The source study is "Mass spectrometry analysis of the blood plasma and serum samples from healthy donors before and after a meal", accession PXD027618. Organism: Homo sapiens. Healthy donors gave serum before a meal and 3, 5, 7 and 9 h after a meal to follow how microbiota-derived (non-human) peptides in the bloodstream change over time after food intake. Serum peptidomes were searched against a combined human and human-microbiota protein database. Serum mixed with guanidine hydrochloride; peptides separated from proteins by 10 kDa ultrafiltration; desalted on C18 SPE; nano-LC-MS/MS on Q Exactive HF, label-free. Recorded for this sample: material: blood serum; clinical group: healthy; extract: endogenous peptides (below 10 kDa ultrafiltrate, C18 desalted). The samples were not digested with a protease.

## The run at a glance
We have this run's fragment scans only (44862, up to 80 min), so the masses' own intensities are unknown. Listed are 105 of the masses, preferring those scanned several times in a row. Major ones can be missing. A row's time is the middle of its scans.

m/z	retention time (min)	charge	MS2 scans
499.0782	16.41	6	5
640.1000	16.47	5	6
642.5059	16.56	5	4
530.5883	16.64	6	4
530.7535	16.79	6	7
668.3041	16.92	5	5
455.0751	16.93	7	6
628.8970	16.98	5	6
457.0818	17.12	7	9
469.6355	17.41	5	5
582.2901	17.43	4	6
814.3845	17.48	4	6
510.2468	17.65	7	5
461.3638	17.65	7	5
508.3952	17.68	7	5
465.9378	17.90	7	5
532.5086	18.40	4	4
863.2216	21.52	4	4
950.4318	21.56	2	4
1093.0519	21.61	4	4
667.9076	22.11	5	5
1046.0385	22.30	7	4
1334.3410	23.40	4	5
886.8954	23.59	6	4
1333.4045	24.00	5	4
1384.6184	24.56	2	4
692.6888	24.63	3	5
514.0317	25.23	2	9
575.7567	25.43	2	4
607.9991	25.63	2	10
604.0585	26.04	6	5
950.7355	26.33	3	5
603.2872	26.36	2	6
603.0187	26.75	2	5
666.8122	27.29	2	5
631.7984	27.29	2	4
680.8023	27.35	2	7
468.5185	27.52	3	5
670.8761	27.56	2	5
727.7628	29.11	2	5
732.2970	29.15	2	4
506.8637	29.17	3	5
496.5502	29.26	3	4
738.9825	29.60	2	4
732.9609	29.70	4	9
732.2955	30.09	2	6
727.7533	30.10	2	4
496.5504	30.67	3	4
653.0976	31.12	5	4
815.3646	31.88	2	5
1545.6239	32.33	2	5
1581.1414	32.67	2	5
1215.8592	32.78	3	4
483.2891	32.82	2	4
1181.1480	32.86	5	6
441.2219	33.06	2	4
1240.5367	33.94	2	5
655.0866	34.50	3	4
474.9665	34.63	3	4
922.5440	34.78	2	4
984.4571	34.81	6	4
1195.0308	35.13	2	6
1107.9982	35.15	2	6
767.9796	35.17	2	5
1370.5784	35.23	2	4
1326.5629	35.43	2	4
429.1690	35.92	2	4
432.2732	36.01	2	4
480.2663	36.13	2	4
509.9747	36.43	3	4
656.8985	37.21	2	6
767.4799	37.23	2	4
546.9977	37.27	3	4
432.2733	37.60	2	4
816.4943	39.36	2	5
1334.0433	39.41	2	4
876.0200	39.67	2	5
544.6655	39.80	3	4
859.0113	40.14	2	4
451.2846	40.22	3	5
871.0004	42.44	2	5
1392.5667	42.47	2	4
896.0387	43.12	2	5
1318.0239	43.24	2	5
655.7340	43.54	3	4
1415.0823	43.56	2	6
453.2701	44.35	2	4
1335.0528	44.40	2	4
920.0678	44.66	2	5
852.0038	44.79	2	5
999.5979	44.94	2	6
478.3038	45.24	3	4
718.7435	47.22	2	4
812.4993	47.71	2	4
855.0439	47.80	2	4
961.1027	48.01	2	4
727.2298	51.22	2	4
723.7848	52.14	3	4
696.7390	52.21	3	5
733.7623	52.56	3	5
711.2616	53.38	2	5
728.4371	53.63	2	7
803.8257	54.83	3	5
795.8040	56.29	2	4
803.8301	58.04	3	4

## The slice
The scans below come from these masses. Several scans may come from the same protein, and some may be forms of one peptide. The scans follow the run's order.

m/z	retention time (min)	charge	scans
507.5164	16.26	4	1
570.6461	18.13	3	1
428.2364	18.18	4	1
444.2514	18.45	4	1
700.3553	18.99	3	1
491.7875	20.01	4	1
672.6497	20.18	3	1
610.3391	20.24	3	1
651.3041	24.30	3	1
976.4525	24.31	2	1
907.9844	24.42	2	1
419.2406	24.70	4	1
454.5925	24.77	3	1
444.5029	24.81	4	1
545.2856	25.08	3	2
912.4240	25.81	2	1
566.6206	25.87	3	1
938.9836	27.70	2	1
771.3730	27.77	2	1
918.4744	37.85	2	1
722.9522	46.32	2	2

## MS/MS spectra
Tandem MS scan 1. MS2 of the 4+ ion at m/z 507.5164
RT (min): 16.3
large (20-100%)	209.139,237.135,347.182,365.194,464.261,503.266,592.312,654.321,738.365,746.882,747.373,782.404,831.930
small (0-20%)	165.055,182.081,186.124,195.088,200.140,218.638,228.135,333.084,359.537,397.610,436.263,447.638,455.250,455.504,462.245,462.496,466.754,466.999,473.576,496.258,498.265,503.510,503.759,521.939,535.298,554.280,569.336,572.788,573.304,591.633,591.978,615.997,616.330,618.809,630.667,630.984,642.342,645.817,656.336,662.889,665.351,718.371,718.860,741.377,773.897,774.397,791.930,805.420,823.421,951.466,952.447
Call: HVQVAGKAERPTARSEQY
Confidence: confident, 99%
Also possible: -
Fragment assignments: 182.081 (y1), 951.466 (y8), 554.280 (y9 2+), 618.809 (y10 2+), 654.321 (y11 2+), 718.371 (y12 2+), 746.882 (y13 2+), 782.404 (y14 2+), 521.939 (y14 3+), 831.930 (y15 2+), 630.667 (y17 3+), 237.135 (b2), 365.194 (b3), 464.261 (b4), 535.298 (b5), 592.312 (b6), 359.537 (b10 3+), 573.304 (b16 3+), 615.997 (b17 3+), 645.817 (y11-NH3 2+), 738.365 (y13-NH3 2+), 773.897 (y14-NH3 2+), 823.421 (y15-NH3 2+), 347.182 (b3-H2O), 209.139 (a2), 503.266 (precursor-NH3 4+), 186.124 (internal GK), 200.140 (internal KA), 228.135 (internal VQ), 616.330 (b17 3+ isotope), 774.397 (y14-NH3 2+ isotope)

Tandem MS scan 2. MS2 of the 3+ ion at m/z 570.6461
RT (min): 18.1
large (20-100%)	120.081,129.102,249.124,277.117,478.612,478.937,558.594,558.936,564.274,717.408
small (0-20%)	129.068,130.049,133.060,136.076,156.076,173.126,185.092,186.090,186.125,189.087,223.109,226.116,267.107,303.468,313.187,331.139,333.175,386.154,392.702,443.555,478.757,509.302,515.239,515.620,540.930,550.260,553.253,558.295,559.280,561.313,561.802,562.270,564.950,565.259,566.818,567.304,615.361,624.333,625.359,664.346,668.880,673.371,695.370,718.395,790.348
Call: FEPSKGAIGKAYKKDA
Confidence: fairly confident, 90%
Also possible: -
Fragment assignments: 333.175 (y3), 624.333 (y5), 695.370 (y6), 561.313 (y11 2+), 625.359 (y12 2+), 668.880 (y13 2+), 717.408 (y14 2+), 277.117 (b2), 249.124 (a2), 313.187 (internal PSK), 120.081 (F immonium), 136.076 (Y immonium)

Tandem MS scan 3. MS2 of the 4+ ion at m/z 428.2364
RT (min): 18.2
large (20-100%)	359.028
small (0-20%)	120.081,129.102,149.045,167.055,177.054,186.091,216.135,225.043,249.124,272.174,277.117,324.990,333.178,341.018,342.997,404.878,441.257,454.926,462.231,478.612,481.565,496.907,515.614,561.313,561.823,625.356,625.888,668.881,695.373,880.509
The same neutral mass as scan 2, at another charge and at about the same time. The peaks in common include that scan's b2, y3, y6, y11 2+, y12 2+ and y13 2+.
Call: FEPSKGAIGKAYKKDA
Confidence: fairly confident, 90%
Also possible: -
Fragment assignments: 333.178 (y3), 695.373 (y6), 561.313 (y11 2+), 625.356 (y12 2+), 668.881 (y13 2+), 478.612 (y14 3+), 277.117 (b2), 249.124 (a2), 120.081 (F immonium)

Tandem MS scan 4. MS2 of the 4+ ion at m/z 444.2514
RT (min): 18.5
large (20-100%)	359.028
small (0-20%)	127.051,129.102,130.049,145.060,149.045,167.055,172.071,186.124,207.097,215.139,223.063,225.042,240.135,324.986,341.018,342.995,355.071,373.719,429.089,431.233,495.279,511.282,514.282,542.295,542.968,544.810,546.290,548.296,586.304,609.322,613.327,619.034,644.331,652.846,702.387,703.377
Call: LEKVSEVKDTVRRQS
Confidence: fairly confident, 90%
Also possible: -
Fragment assignments: 373.719 (y6 2+), 431.233 (y7 2+), 495.279 (y8 2+), 544.810 (y9 2+), 609.322 (y10 2+), 652.846 (y11 2+), 702.387 (y12 2+), 511.282 (y13 3+), 644.331 (y11-NH3 2+), 215.139 (a2)

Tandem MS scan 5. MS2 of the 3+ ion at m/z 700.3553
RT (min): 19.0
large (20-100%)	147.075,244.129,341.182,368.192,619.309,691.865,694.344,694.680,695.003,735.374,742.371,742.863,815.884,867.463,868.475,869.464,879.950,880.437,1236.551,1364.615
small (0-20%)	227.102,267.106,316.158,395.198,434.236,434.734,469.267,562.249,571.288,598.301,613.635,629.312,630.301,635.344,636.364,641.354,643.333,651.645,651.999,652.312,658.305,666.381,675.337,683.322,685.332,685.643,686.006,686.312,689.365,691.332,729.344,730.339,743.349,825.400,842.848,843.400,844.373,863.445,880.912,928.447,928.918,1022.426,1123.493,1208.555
Call: TRNQETYETLKHEKPPQ
Confidence: confident, 99%
Also possible: -
Fragment assignments: 147.075 (y1), 244.129 (y2), 341.182 (y3), 469.267 (y4), 735.374 (y6), 368.192 (y6 2+), 629.312 (b5), 730.339 (b6), 1123.493 (b9), 562.249 (b9 2+), 815.884 (b13 2+), 879.950 (b14 2+), 928.447 (b15 2+), 227.102 (y2-NH3), 742.371 (b12-H2O 2+), 742.863 (b12-NH3 2+), 694.344 (precursor-H2O 3+), 694.680 (precursor-NH3 3+)

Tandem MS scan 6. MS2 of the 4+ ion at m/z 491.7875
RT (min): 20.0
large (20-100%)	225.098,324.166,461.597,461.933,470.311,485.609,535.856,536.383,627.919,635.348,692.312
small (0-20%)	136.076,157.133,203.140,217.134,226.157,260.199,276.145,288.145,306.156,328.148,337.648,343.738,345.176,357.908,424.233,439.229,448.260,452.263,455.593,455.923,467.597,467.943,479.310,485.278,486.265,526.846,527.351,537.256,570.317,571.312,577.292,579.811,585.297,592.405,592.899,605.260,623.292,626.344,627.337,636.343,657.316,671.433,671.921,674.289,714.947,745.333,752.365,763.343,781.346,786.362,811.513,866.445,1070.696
Call: HSVPDSSALPTKRKTVKL
Confidence: fairly confident, 90%
Also possible: -
Fragment assignments: 260.199 (y2), 1070.696 (y9), 535.856 (y9 2+), 592.405 (y10 2+), 627.919 (y11 2+), 671.433 (y12 2+), 714.947 (y13 2+), 225.098 (b2), 324.166 (b3), 781.346 (b8), 526.846 (y9-H2O 2+), 306.156 (b3-H2O), 605.260 (b6-H2O), 763.343 (b8-H2O), 527.351 (y9-H2O 2+ isotope)

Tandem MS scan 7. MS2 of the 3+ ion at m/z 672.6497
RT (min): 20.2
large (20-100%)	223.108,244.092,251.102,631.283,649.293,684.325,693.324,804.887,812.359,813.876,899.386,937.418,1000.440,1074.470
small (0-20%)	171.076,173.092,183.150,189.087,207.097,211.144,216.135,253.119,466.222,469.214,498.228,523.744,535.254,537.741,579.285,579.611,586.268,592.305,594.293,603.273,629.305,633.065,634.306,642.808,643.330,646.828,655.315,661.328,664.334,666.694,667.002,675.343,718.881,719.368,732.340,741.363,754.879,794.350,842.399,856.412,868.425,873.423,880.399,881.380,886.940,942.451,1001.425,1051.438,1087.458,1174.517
Call: DQLDHRGDHPLTPGSHYA
Confidence: fairly confident, 90%
Also possible: -
Fragment assignments: 253.119 (y2), 631.283 (y6), 732.340 (y7), 942.451 (y9), 886.940 (y16 2+), 244.092 (b2), 937.418 (b8), 469.214 (b8 2+), 1074.470 (b9), 537.741 (b9 2+), 586.268 (b10 2+), 642.808 (b11 2+), 693.324 (b12 2+), 813.876 (b15 2+), 634.306 (b11-NH3 2+), 684.325 (b12-H2O 2+), 804.887 (b15-H2O 2+), 873.423 (b16-H2O 2+)
Likely co-fragmented peptide: SYSKQFTSSTSYNRGDST (3+), giving 207.097 (y2), 251.102 (b2), 594.293 (b5), 649.293 (y6), 741.363 (b6), 812.359 (y7), 899.386 (y8), 1000.440 (y9)

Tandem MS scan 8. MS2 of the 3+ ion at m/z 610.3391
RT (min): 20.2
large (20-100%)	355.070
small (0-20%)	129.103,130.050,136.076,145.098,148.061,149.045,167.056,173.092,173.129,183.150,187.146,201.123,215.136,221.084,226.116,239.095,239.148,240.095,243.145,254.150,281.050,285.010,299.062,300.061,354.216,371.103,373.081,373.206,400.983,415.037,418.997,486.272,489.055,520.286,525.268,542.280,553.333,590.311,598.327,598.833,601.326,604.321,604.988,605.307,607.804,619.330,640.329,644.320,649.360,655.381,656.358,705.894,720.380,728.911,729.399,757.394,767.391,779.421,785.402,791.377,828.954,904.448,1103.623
Call: ATVTPQKAKLGDTKELE
Confidence: confident, 99%
Also possible: -
Fragment assignments: 148.061 (y1), 619.330 (y5), 791.377 (y7), 904.448 (y8), 728.911 (y13 2+), 779.421 (y14 2+), 828.954 (y15 2+), 173.092 (b2), 373.206 (b4), 598.327 (b6), 656.358 (b13 2+), 130.050 (y1-H2O), 601.326 (y5-H2O), 720.380 (y13-NH3 2+), 254.150 (b3-H2O), 145.098 (a2)

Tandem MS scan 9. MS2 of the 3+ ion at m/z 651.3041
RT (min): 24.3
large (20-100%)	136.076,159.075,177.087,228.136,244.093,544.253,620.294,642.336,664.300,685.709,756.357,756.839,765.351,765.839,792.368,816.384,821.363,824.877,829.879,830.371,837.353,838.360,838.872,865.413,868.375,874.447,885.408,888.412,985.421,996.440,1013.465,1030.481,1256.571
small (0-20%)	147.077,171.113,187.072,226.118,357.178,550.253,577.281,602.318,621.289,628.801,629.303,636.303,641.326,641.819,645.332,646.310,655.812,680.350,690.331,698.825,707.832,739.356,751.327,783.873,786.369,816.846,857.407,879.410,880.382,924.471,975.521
Call: QDLQRDEQKDASDFVAS
Confidence: confident, 99%
Also possible: -
Fragment assignments: 177.087 (y2), 244.093 (b2), 357.178 (b3), 641.326 (b5), 756.357 (b6), 885.408 (b7), 1013.465 (b8), 1256.571 (b10), 628.801 (b10 2+), 707.832 (b12 2+), 765.351 (b13 2+), 838.872 (b14 2+), 888.412 (b15 2+), 159.075 (y2-H2O), 868.375 (b7-NH3), 996.440 (b8-NH3), 620.294 (b10-NH3 2+), 655.812 (b11-NH3 2+), 698.825 (b12-H2O 2+), 756.839 (b13-NH3 2+), 829.879 (b14-H2O 2+), 830.371 (b14-NH3 2+), 879.410 (b15-H2O 2+), 857.407 (a7), 171.113 (internal VA), 187.072 (internal DA), 629.303 (b10 2+ isotope)

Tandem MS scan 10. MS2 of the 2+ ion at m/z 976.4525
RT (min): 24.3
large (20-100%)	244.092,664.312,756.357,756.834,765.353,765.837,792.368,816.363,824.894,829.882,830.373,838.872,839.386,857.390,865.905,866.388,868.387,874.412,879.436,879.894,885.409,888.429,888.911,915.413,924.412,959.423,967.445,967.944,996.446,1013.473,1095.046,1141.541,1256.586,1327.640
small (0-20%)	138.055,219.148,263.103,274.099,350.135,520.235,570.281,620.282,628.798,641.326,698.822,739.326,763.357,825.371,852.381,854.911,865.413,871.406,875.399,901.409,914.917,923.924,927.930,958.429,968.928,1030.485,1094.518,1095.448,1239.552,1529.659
Same neutral mass as scan 9, at another charge and at about the same time. The peaks in common include scan 9's b6, b7, b8, b10, b10 2+, b13 2+, b14 2+ and b15 2+.
Call: QDLQRDEQKDASDFVAS
Confidence: confident, 99%
Also possible: -
Fragment assignments: 854.911 (y15 2+), 244.092 (b2), 641.326 (b5), 756.357 (b6), 885.409 (b7), 1013.473 (b8), 1141.541 (b9), 1256.586 (b10), 628.798 (b10 2+), 1327.640 (b11), 664.312 (b11 2+), 1529.659 (b13), 765.353 (b13 2+), 838.872 (b14 2+), 888.429 (b15 2+), 923.924 (b16 2+), 520.235 (y5-H2O), 739.326 (b6-NH3), 868.387 (b7-NH3), 996.446 (b8-NH3), 1239.552 (b10-NH3), 620.282 (b10-NH3 2+), 698.822 (b12-H2O 2+), 756.834 (b13-NH3 2+), 829.882 (b14-H2O 2+), 830.373 (b14-NH3 2+), 879.894 (b15-NH3 2+), 914.917 (b16-H2O 2+), 915.413 (b16-NH3 2+), 967.445 (precursor-H2O 2+), 967.944 (precursor-NH3 2+), 263.103 (internal DF), 350.135 (internal SDF)

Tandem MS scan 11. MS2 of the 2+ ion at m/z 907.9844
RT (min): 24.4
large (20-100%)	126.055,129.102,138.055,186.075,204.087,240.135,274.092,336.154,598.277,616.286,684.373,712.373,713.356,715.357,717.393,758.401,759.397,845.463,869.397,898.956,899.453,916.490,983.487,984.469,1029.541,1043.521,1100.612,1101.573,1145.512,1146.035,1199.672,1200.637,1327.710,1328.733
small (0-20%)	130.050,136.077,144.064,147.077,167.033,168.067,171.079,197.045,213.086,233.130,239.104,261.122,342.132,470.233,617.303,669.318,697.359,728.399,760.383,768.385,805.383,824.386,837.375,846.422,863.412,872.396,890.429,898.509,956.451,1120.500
Call: ETEKQVALAQGRAETLA
Confidence: fairly confident, 90%
Also possible: -
Fragment assignments: 717.393 (y7), 845.463 (y8), 916.490 (y9), 1100.612 (y11), 1199.672 (y12), 1327.710 (y13), 616.286 (b5), 715.357 (b6), 213.086 (b2-H2O), 342.132 (b3-H2O), 470.233 (b4-H2O), 598.277 (b5-H2O), 697.359 (b6-H2O), 768.385 (b7-H2O), 899.453 (precursor-NH3 2+)

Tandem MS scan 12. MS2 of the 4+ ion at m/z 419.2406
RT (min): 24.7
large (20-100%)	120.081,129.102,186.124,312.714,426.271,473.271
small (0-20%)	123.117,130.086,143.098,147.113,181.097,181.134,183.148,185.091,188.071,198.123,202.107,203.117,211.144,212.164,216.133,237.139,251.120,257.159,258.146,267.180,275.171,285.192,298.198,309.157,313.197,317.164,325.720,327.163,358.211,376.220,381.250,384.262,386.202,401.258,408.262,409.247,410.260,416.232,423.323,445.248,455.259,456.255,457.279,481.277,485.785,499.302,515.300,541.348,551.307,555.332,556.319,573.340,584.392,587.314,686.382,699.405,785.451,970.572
Call: KSPLFMGKVVNPTQK
Confidence: confident, 99%
Also possible: -
Fragment assignments: 147.113 (y1), 275.171 (y2), 376.220 (y3), 473.271 (y4), 237.139 (y4 2+), 587.314 (y5), 686.382 (y6), 785.451 (y7), 457.279 (y8 2+), 970.572 (y9), 485.785 (y9 2+), 551.307 (y10 2+), 216.133 (b2), 426.271 (b4), 573.340 (b5), 445.248 (b8 2+), 129.102 (y1-H2O), 130.086 (y1-NH3), 257.159 (y2-H2O), 258.146 (y2-NH3), 358.211 (y3-H2O), 455.259 (y4-H2O), 198.123 (b2-H2O), 408.262 (b4-H2O), 409.247 (b4-NH3), 555.332 (b5-H2O), 285.192 (a3), 183.148 (internal PL-CO), 185.091 (internal SP), 186.124 (internal GK), 211.144 (internal PL), 309.157 (internal PTQ-H2O), 317.164 (internal MGK), 327.163 (internal PTQ), 384.262 (internal GKVV), 416.232 (internal MGKV), 120.081 (F immonium)

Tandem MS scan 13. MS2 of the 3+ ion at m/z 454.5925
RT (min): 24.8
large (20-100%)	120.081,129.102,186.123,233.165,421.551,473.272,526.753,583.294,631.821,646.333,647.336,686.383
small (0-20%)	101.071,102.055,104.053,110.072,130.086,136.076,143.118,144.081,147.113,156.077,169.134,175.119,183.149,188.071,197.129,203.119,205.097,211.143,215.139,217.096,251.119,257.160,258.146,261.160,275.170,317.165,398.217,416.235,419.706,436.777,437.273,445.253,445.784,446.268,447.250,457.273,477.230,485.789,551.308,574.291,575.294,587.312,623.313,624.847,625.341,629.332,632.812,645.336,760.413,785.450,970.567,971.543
Against scan 12, this peptide measures about 312.18 Da lighter. The peaks in common include scan 12's y4, y5, y6, y7, y8 2+, y9, y9 2+ and y10 2+. Shifted by that mass: scan 12's b5 to 261.160 (b2 here).
Call: LFMGKVVNPTQK
Confidence: confident, 99%
Also possible: -
Fragment assignments: 147.113 (y1), 275.170 (y2), 473.272 (y4), 587.312 (y5), 686.383 (y6), 785.450 (y7), 457.273 (y8 2+), 970.567 (y9), 485.789 (y9 2+), 551.308 (y10 2+), 624.847 (y11 2+), 261.160 (b2), 445.253 (b8 2+), 129.102 (y1-H2O), 130.086 (y1-NH3), 257.160 (y2-H2O), 258.146 (y2-NH3), 233.165 (a2), 317.165 (internal MGK), 416.235 (internal MGKV), 101.071 (Q immonium), 104.053 (M immonium), 120.081 (F immonium)

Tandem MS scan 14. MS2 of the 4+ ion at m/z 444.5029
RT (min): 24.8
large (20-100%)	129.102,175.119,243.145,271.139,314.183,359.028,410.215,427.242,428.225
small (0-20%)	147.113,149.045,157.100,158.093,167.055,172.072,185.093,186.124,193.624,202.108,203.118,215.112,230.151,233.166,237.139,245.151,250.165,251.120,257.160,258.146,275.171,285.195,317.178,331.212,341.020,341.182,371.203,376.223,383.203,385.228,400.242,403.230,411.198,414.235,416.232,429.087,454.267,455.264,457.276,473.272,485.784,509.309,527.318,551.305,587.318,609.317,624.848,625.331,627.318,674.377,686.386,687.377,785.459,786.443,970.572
Compared with scan 12, this peptide measures about 101.05 Da heavier. Recurring here: that scan's y4 2+, y5, y6, y7, y8 2+, y9, y9 2+ and y10 2+. Shifted by that mass: that scan's b2 to 317.178 (b3 here), b4 to 527.318 (b5 here), b5 to 674.377 (b6 here).
Call: TKSPLFMGKVVNPTQK
Confidence: confident, 99%
Also possible: -
Fragment assignments: 147.113 (y1), 275.171 (y2), 376.223 (y3), 473.272 (y4), 237.139 (y4 2+), 587.318 (y5), 686.386 (y6), 785.459 (y7), 457.276 (y8 2+), 970.572 (y9), 485.784 (y9 2+), 551.305 (y10 2+), 624.848 (y11 2+), 230.151 (b2), 317.178 (b3), 414.235 (b4), 527.318 (b5), 674.377 (b6), 129.102 (y1-H2O), 257.160 (y2-H2O), 258.146 (y2-NH3), 455.264 (y4-H2O), 509.309 (b5-H2O)

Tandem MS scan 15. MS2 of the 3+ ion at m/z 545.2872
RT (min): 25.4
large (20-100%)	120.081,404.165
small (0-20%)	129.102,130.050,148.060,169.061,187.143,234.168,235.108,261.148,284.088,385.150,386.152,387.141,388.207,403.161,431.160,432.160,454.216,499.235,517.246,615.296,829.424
Call: none found

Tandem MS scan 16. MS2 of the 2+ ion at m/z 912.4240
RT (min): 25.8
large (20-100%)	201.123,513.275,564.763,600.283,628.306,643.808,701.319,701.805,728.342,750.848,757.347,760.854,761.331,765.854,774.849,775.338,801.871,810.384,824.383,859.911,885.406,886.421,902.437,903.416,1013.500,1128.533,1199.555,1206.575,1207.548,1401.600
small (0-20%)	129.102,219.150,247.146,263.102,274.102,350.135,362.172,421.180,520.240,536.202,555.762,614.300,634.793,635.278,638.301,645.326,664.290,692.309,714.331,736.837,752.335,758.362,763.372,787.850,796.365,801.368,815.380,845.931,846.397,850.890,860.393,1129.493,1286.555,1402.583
Compared with scan 10, the neutral mass is about 128.06 Da lighter. Shifted by that mass: scan 10's b5 to 513.275 (b4 here), b6 to 628.306 (b5 here), b7 to 757.347 (b6 here), b8 to 885.406 (b7 here), b9 to 1013.500 (b8 here).
Call: DLQRDEQKDASDFVAS
Confidence: confident, 99%
Also possible: -
Fragment assignments: 513.275 (b4), 628.306 (b5), 757.347 (b6), 885.406 (b7), 1013.500 (b8), 1128.533 (b9), 564.763 (b9 2+), 1199.555 (b10), 600.283 (b10 2+), 643.808 (b11 2+), 1401.600 (b12), 701.319 (b12 2+), 774.849 (b13 2+), 824.383 (b14 2+), 859.911 (b15 2+), 520.240 (y5-H2O), 846.397 (y15-NH3 2+), 555.762 (b9-H2O 2+), 634.793 (b11-H2O 2+), 635.278 (b11-NH3 2+), 692.309 (b12-H2O 2+), 765.854 (b13-H2O 2+), 815.380 (b14-H2O 2+), 850.890 (b15-H2O 2+), 201.123 (a2), 903.416 (precursor-H2O 2+), 219.150 (internal FV-CO), 247.146 (internal FV), 263.102 (internal DF), 274.102 (internal DAS), 350.135 (internal SDF), 362.172 (internal DFV)

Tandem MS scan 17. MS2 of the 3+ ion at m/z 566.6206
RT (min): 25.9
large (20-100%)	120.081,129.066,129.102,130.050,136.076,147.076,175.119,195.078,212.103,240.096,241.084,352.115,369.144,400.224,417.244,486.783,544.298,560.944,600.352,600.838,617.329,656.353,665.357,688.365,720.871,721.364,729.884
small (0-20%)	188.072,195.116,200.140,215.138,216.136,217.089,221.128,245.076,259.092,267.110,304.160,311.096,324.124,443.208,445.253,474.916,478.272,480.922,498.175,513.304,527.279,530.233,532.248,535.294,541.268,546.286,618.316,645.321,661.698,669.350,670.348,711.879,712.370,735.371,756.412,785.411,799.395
Call: (pyro)-QQEELDRKAAELER
Confidence: confident, 99%
Also possible: -
Fragment assignments: 175.119 (y1), 304.160 (y2), 417.244 (y3), 546.286 (y4), 617.329 (y5), 688.365 (y6), 486.783 (y8 2+), 544.298 (y9 2+), 600.838 (y10 2+), 665.357 (y11 2+), 729.884 (y12 2+), 240.096 (b2), 369.144 (b3), 498.175 (b4), 541.268 (b9 2+), 400.224 (y3-NH3), 670.348 (y6-H2O), 478.272 (y8-NH3 2+), 535.294 (y9-H2O 2+), 656.353 (y11-H2O 2+), 720.871 (y12-H2O 2+), 721.364 (y12-NH3 2+), 785.411 (y13-NH3 2+), 352.115 (b3-NH3), 212.103 (a2), 560.944 (precursor-NH3 3+), 200.140 (internal KA), 241.084 (internal EE-H2O), 259.092 (internal EE)

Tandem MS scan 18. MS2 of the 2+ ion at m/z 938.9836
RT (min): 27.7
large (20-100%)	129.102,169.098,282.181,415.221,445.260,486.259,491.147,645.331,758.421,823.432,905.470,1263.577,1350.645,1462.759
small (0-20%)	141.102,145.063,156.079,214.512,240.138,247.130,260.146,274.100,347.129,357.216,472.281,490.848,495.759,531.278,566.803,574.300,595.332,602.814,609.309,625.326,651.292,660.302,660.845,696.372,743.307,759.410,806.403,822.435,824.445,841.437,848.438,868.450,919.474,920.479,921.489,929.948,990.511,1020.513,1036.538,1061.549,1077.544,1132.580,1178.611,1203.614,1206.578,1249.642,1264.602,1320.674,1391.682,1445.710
Call: MKPPAAQGSPAAAAAAAPALD
Confidence: fairly confident, 90%
Also possible: -
Fragment assignments: 247.130 (y2), 415.221 (y4), 486.259 (y5), 841.437 (y10), 260.146 (b2), 868.450 (b9), 1036.538 (b11), 1178.611 (b13), 1249.642 (b14), 625.326 (b14 2+), 1320.674 (b15), 660.845 (b15 2+), 696.372 (b16 2+), 1462.759 (b17), 823.432 (y10-H2O), 1264.602 (y15-NH3), 1445.710 (b17-NH3), 240.138 (internal PAA), 282.181 (internal PAL)

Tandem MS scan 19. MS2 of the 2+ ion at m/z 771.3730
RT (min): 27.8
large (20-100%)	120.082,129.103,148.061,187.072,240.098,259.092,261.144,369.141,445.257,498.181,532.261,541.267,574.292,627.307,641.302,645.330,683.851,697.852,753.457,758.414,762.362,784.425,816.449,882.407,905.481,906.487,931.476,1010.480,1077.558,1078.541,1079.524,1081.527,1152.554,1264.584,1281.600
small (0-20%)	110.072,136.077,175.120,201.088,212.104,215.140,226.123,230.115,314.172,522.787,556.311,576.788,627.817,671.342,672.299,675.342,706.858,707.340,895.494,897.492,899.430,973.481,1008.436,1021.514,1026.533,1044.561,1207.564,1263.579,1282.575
Against scan 17, the neutral mass is about 156.11 Da lighter. Recurring here: that scan's b2, b3, b4 and b9 2+. Moved by the same mass, divided by the ion's charge: scan 17's y6 to 532.261 (y5 here), y10 2+ to 522.787 (y9 2+ here).
Call: (pyro)-QQEELDRKAAELE
Confidence: confident, 99%
Also possible: -
Fragment assignments: 148.061 (y1), 261.144 (y2), 532.261 (y5), 816.449 (y7), 931.476 (y8), 1044.561 (y9), 522.787 (y9 2+), 240.098 (b2), 369.141 (b3), 498.181 (b4), 882.407 (b7), 1010.480 (b8), 1081.527 (b9), 541.267 (b9 2+), 1152.554 (b10), 576.788 (b10 2+), 1281.600 (b11), 641.302 (b11 2+), 697.852 (b12 2+), 706.858 (y12-H2O 2+), 707.340 (y12-NH3 2+), 1263.579 (b11-H2O), 1264.584 (b11-NH3), 212.104 (a2), 762.362 (precursor-H2O 2+), 201.088 (internal AE), 259.092 (internal EE), 314.172 (internal AEL)

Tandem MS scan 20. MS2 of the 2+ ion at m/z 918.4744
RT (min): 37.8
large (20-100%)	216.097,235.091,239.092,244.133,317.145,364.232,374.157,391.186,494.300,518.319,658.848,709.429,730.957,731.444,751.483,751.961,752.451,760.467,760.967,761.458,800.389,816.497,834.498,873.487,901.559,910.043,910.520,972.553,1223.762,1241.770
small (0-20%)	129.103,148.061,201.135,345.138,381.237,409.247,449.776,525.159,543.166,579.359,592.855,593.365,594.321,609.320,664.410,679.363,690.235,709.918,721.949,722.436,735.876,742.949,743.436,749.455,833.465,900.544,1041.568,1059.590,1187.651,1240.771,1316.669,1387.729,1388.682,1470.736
Call: LLHPSPDLVSQEATLSE
Confidence: confident, 99%
Also possible: -
Fragment assignments: 148.061 (y1), 235.091 (y2), 364.232 (b3), 873.487 (b8), 972.553 (b9), 1059.590 (b10), 1187.651 (b11), 594.321 (b11 2+), 1316.669 (b12), 658.848 (b12 2+), 1387.729 (b13), 1041.568 (b10-H2O), 1470.736 (b14-H2O), 735.876 (b14-H2O 2+)

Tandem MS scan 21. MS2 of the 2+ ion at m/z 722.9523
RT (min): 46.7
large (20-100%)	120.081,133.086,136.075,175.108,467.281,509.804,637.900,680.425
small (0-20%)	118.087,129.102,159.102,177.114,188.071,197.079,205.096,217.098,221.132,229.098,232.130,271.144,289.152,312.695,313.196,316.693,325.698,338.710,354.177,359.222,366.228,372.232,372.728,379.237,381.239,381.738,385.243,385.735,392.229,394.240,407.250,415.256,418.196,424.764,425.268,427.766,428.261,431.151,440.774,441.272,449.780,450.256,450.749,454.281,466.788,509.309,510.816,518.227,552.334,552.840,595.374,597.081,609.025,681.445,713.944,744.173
Call: none found

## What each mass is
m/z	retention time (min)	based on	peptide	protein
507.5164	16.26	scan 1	HVQVAGKAERPTARSEQY	ARHGAP6
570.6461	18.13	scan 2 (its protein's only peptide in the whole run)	FEPSKGAIGKAYKKDA	GARS1 (rests on one peptide)
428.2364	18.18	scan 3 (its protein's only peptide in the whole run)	FEPSKGAIGKAYKKDA	GARS1 (rests on one peptide)
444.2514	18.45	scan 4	LEKVSEVKDTVRRQS	FHOD1
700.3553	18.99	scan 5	TRNQETYETLKHEKPPQ	FCER1G
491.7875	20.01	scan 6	HSVPDSSALPTKRKTVKL	FHOD1
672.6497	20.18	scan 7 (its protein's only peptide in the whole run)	DQLDHRGDHPLTPGSHYA	ORAI1 (rests on one peptide)
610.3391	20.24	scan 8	ATVTPQKAKLGDTKELE	RGCC
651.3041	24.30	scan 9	QDLQRDEQKDASDFVAS	ARHGAP6
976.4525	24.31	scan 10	QDLQRDEQKDASDFVAS	ARHGAP6
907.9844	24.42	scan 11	ETEKQVALAQGRAETLA	FHOD1
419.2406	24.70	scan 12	KSPLFMGKVVNPTQK	SERPINA1
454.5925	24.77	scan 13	LFMGKVVNPTQK	SERPINA1
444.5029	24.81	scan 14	TKSPLFMGKVVNPTQK	SERPINA1
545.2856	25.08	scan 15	unknown	-
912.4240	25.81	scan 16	DLQRDEQKDASDFVAS	ARHGAP6
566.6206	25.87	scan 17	(pyro)-QQEELDRKAAELER	SCAMP2
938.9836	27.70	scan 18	MKPPAAQGSPAAAAAAAPALD	RGCC
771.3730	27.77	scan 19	(pyro)-QQEELDRKAAELE	SCAMP2
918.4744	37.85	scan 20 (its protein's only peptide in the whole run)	LLHPSPDLVSQEATLSE	CMIP (rests on one peptide)
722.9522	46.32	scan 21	unknown	-

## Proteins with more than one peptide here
- Scans 1, 9, 10 and 16: 3 peptides of Rho GTPase-activating protein 6 (ARHGAP6, O43182). These scans cover residues 298-314 and 823-840 of its 974 residues.
- Scans 4, 6 and 11: 3 peptides of FH1/FH2 domain-containing protein 1 (FHOD1, Q9Y613). These scans cover residues 451-467, 612-629 and 844-858 of its 1164 residues.
- Scans 8 and 18: 2 peptides of Regulator of cell cycle RGCC (RGCC, Q9H4X1). These scans cover residues 1-21 and 108-124 of its 137 residues.
- Scans 12, 13 and 14: 3 peptides of Alpha-1-antitrypsin (SERPINA1, P01009). These scans cover residues 403-418 of its 418 residues.
- Scans 17 and 19: 2 peptides of Secretory carrier-associated membrane protein 2 (SCAMP2, O15127). These scans cover residues 88-101 of its 329 residues.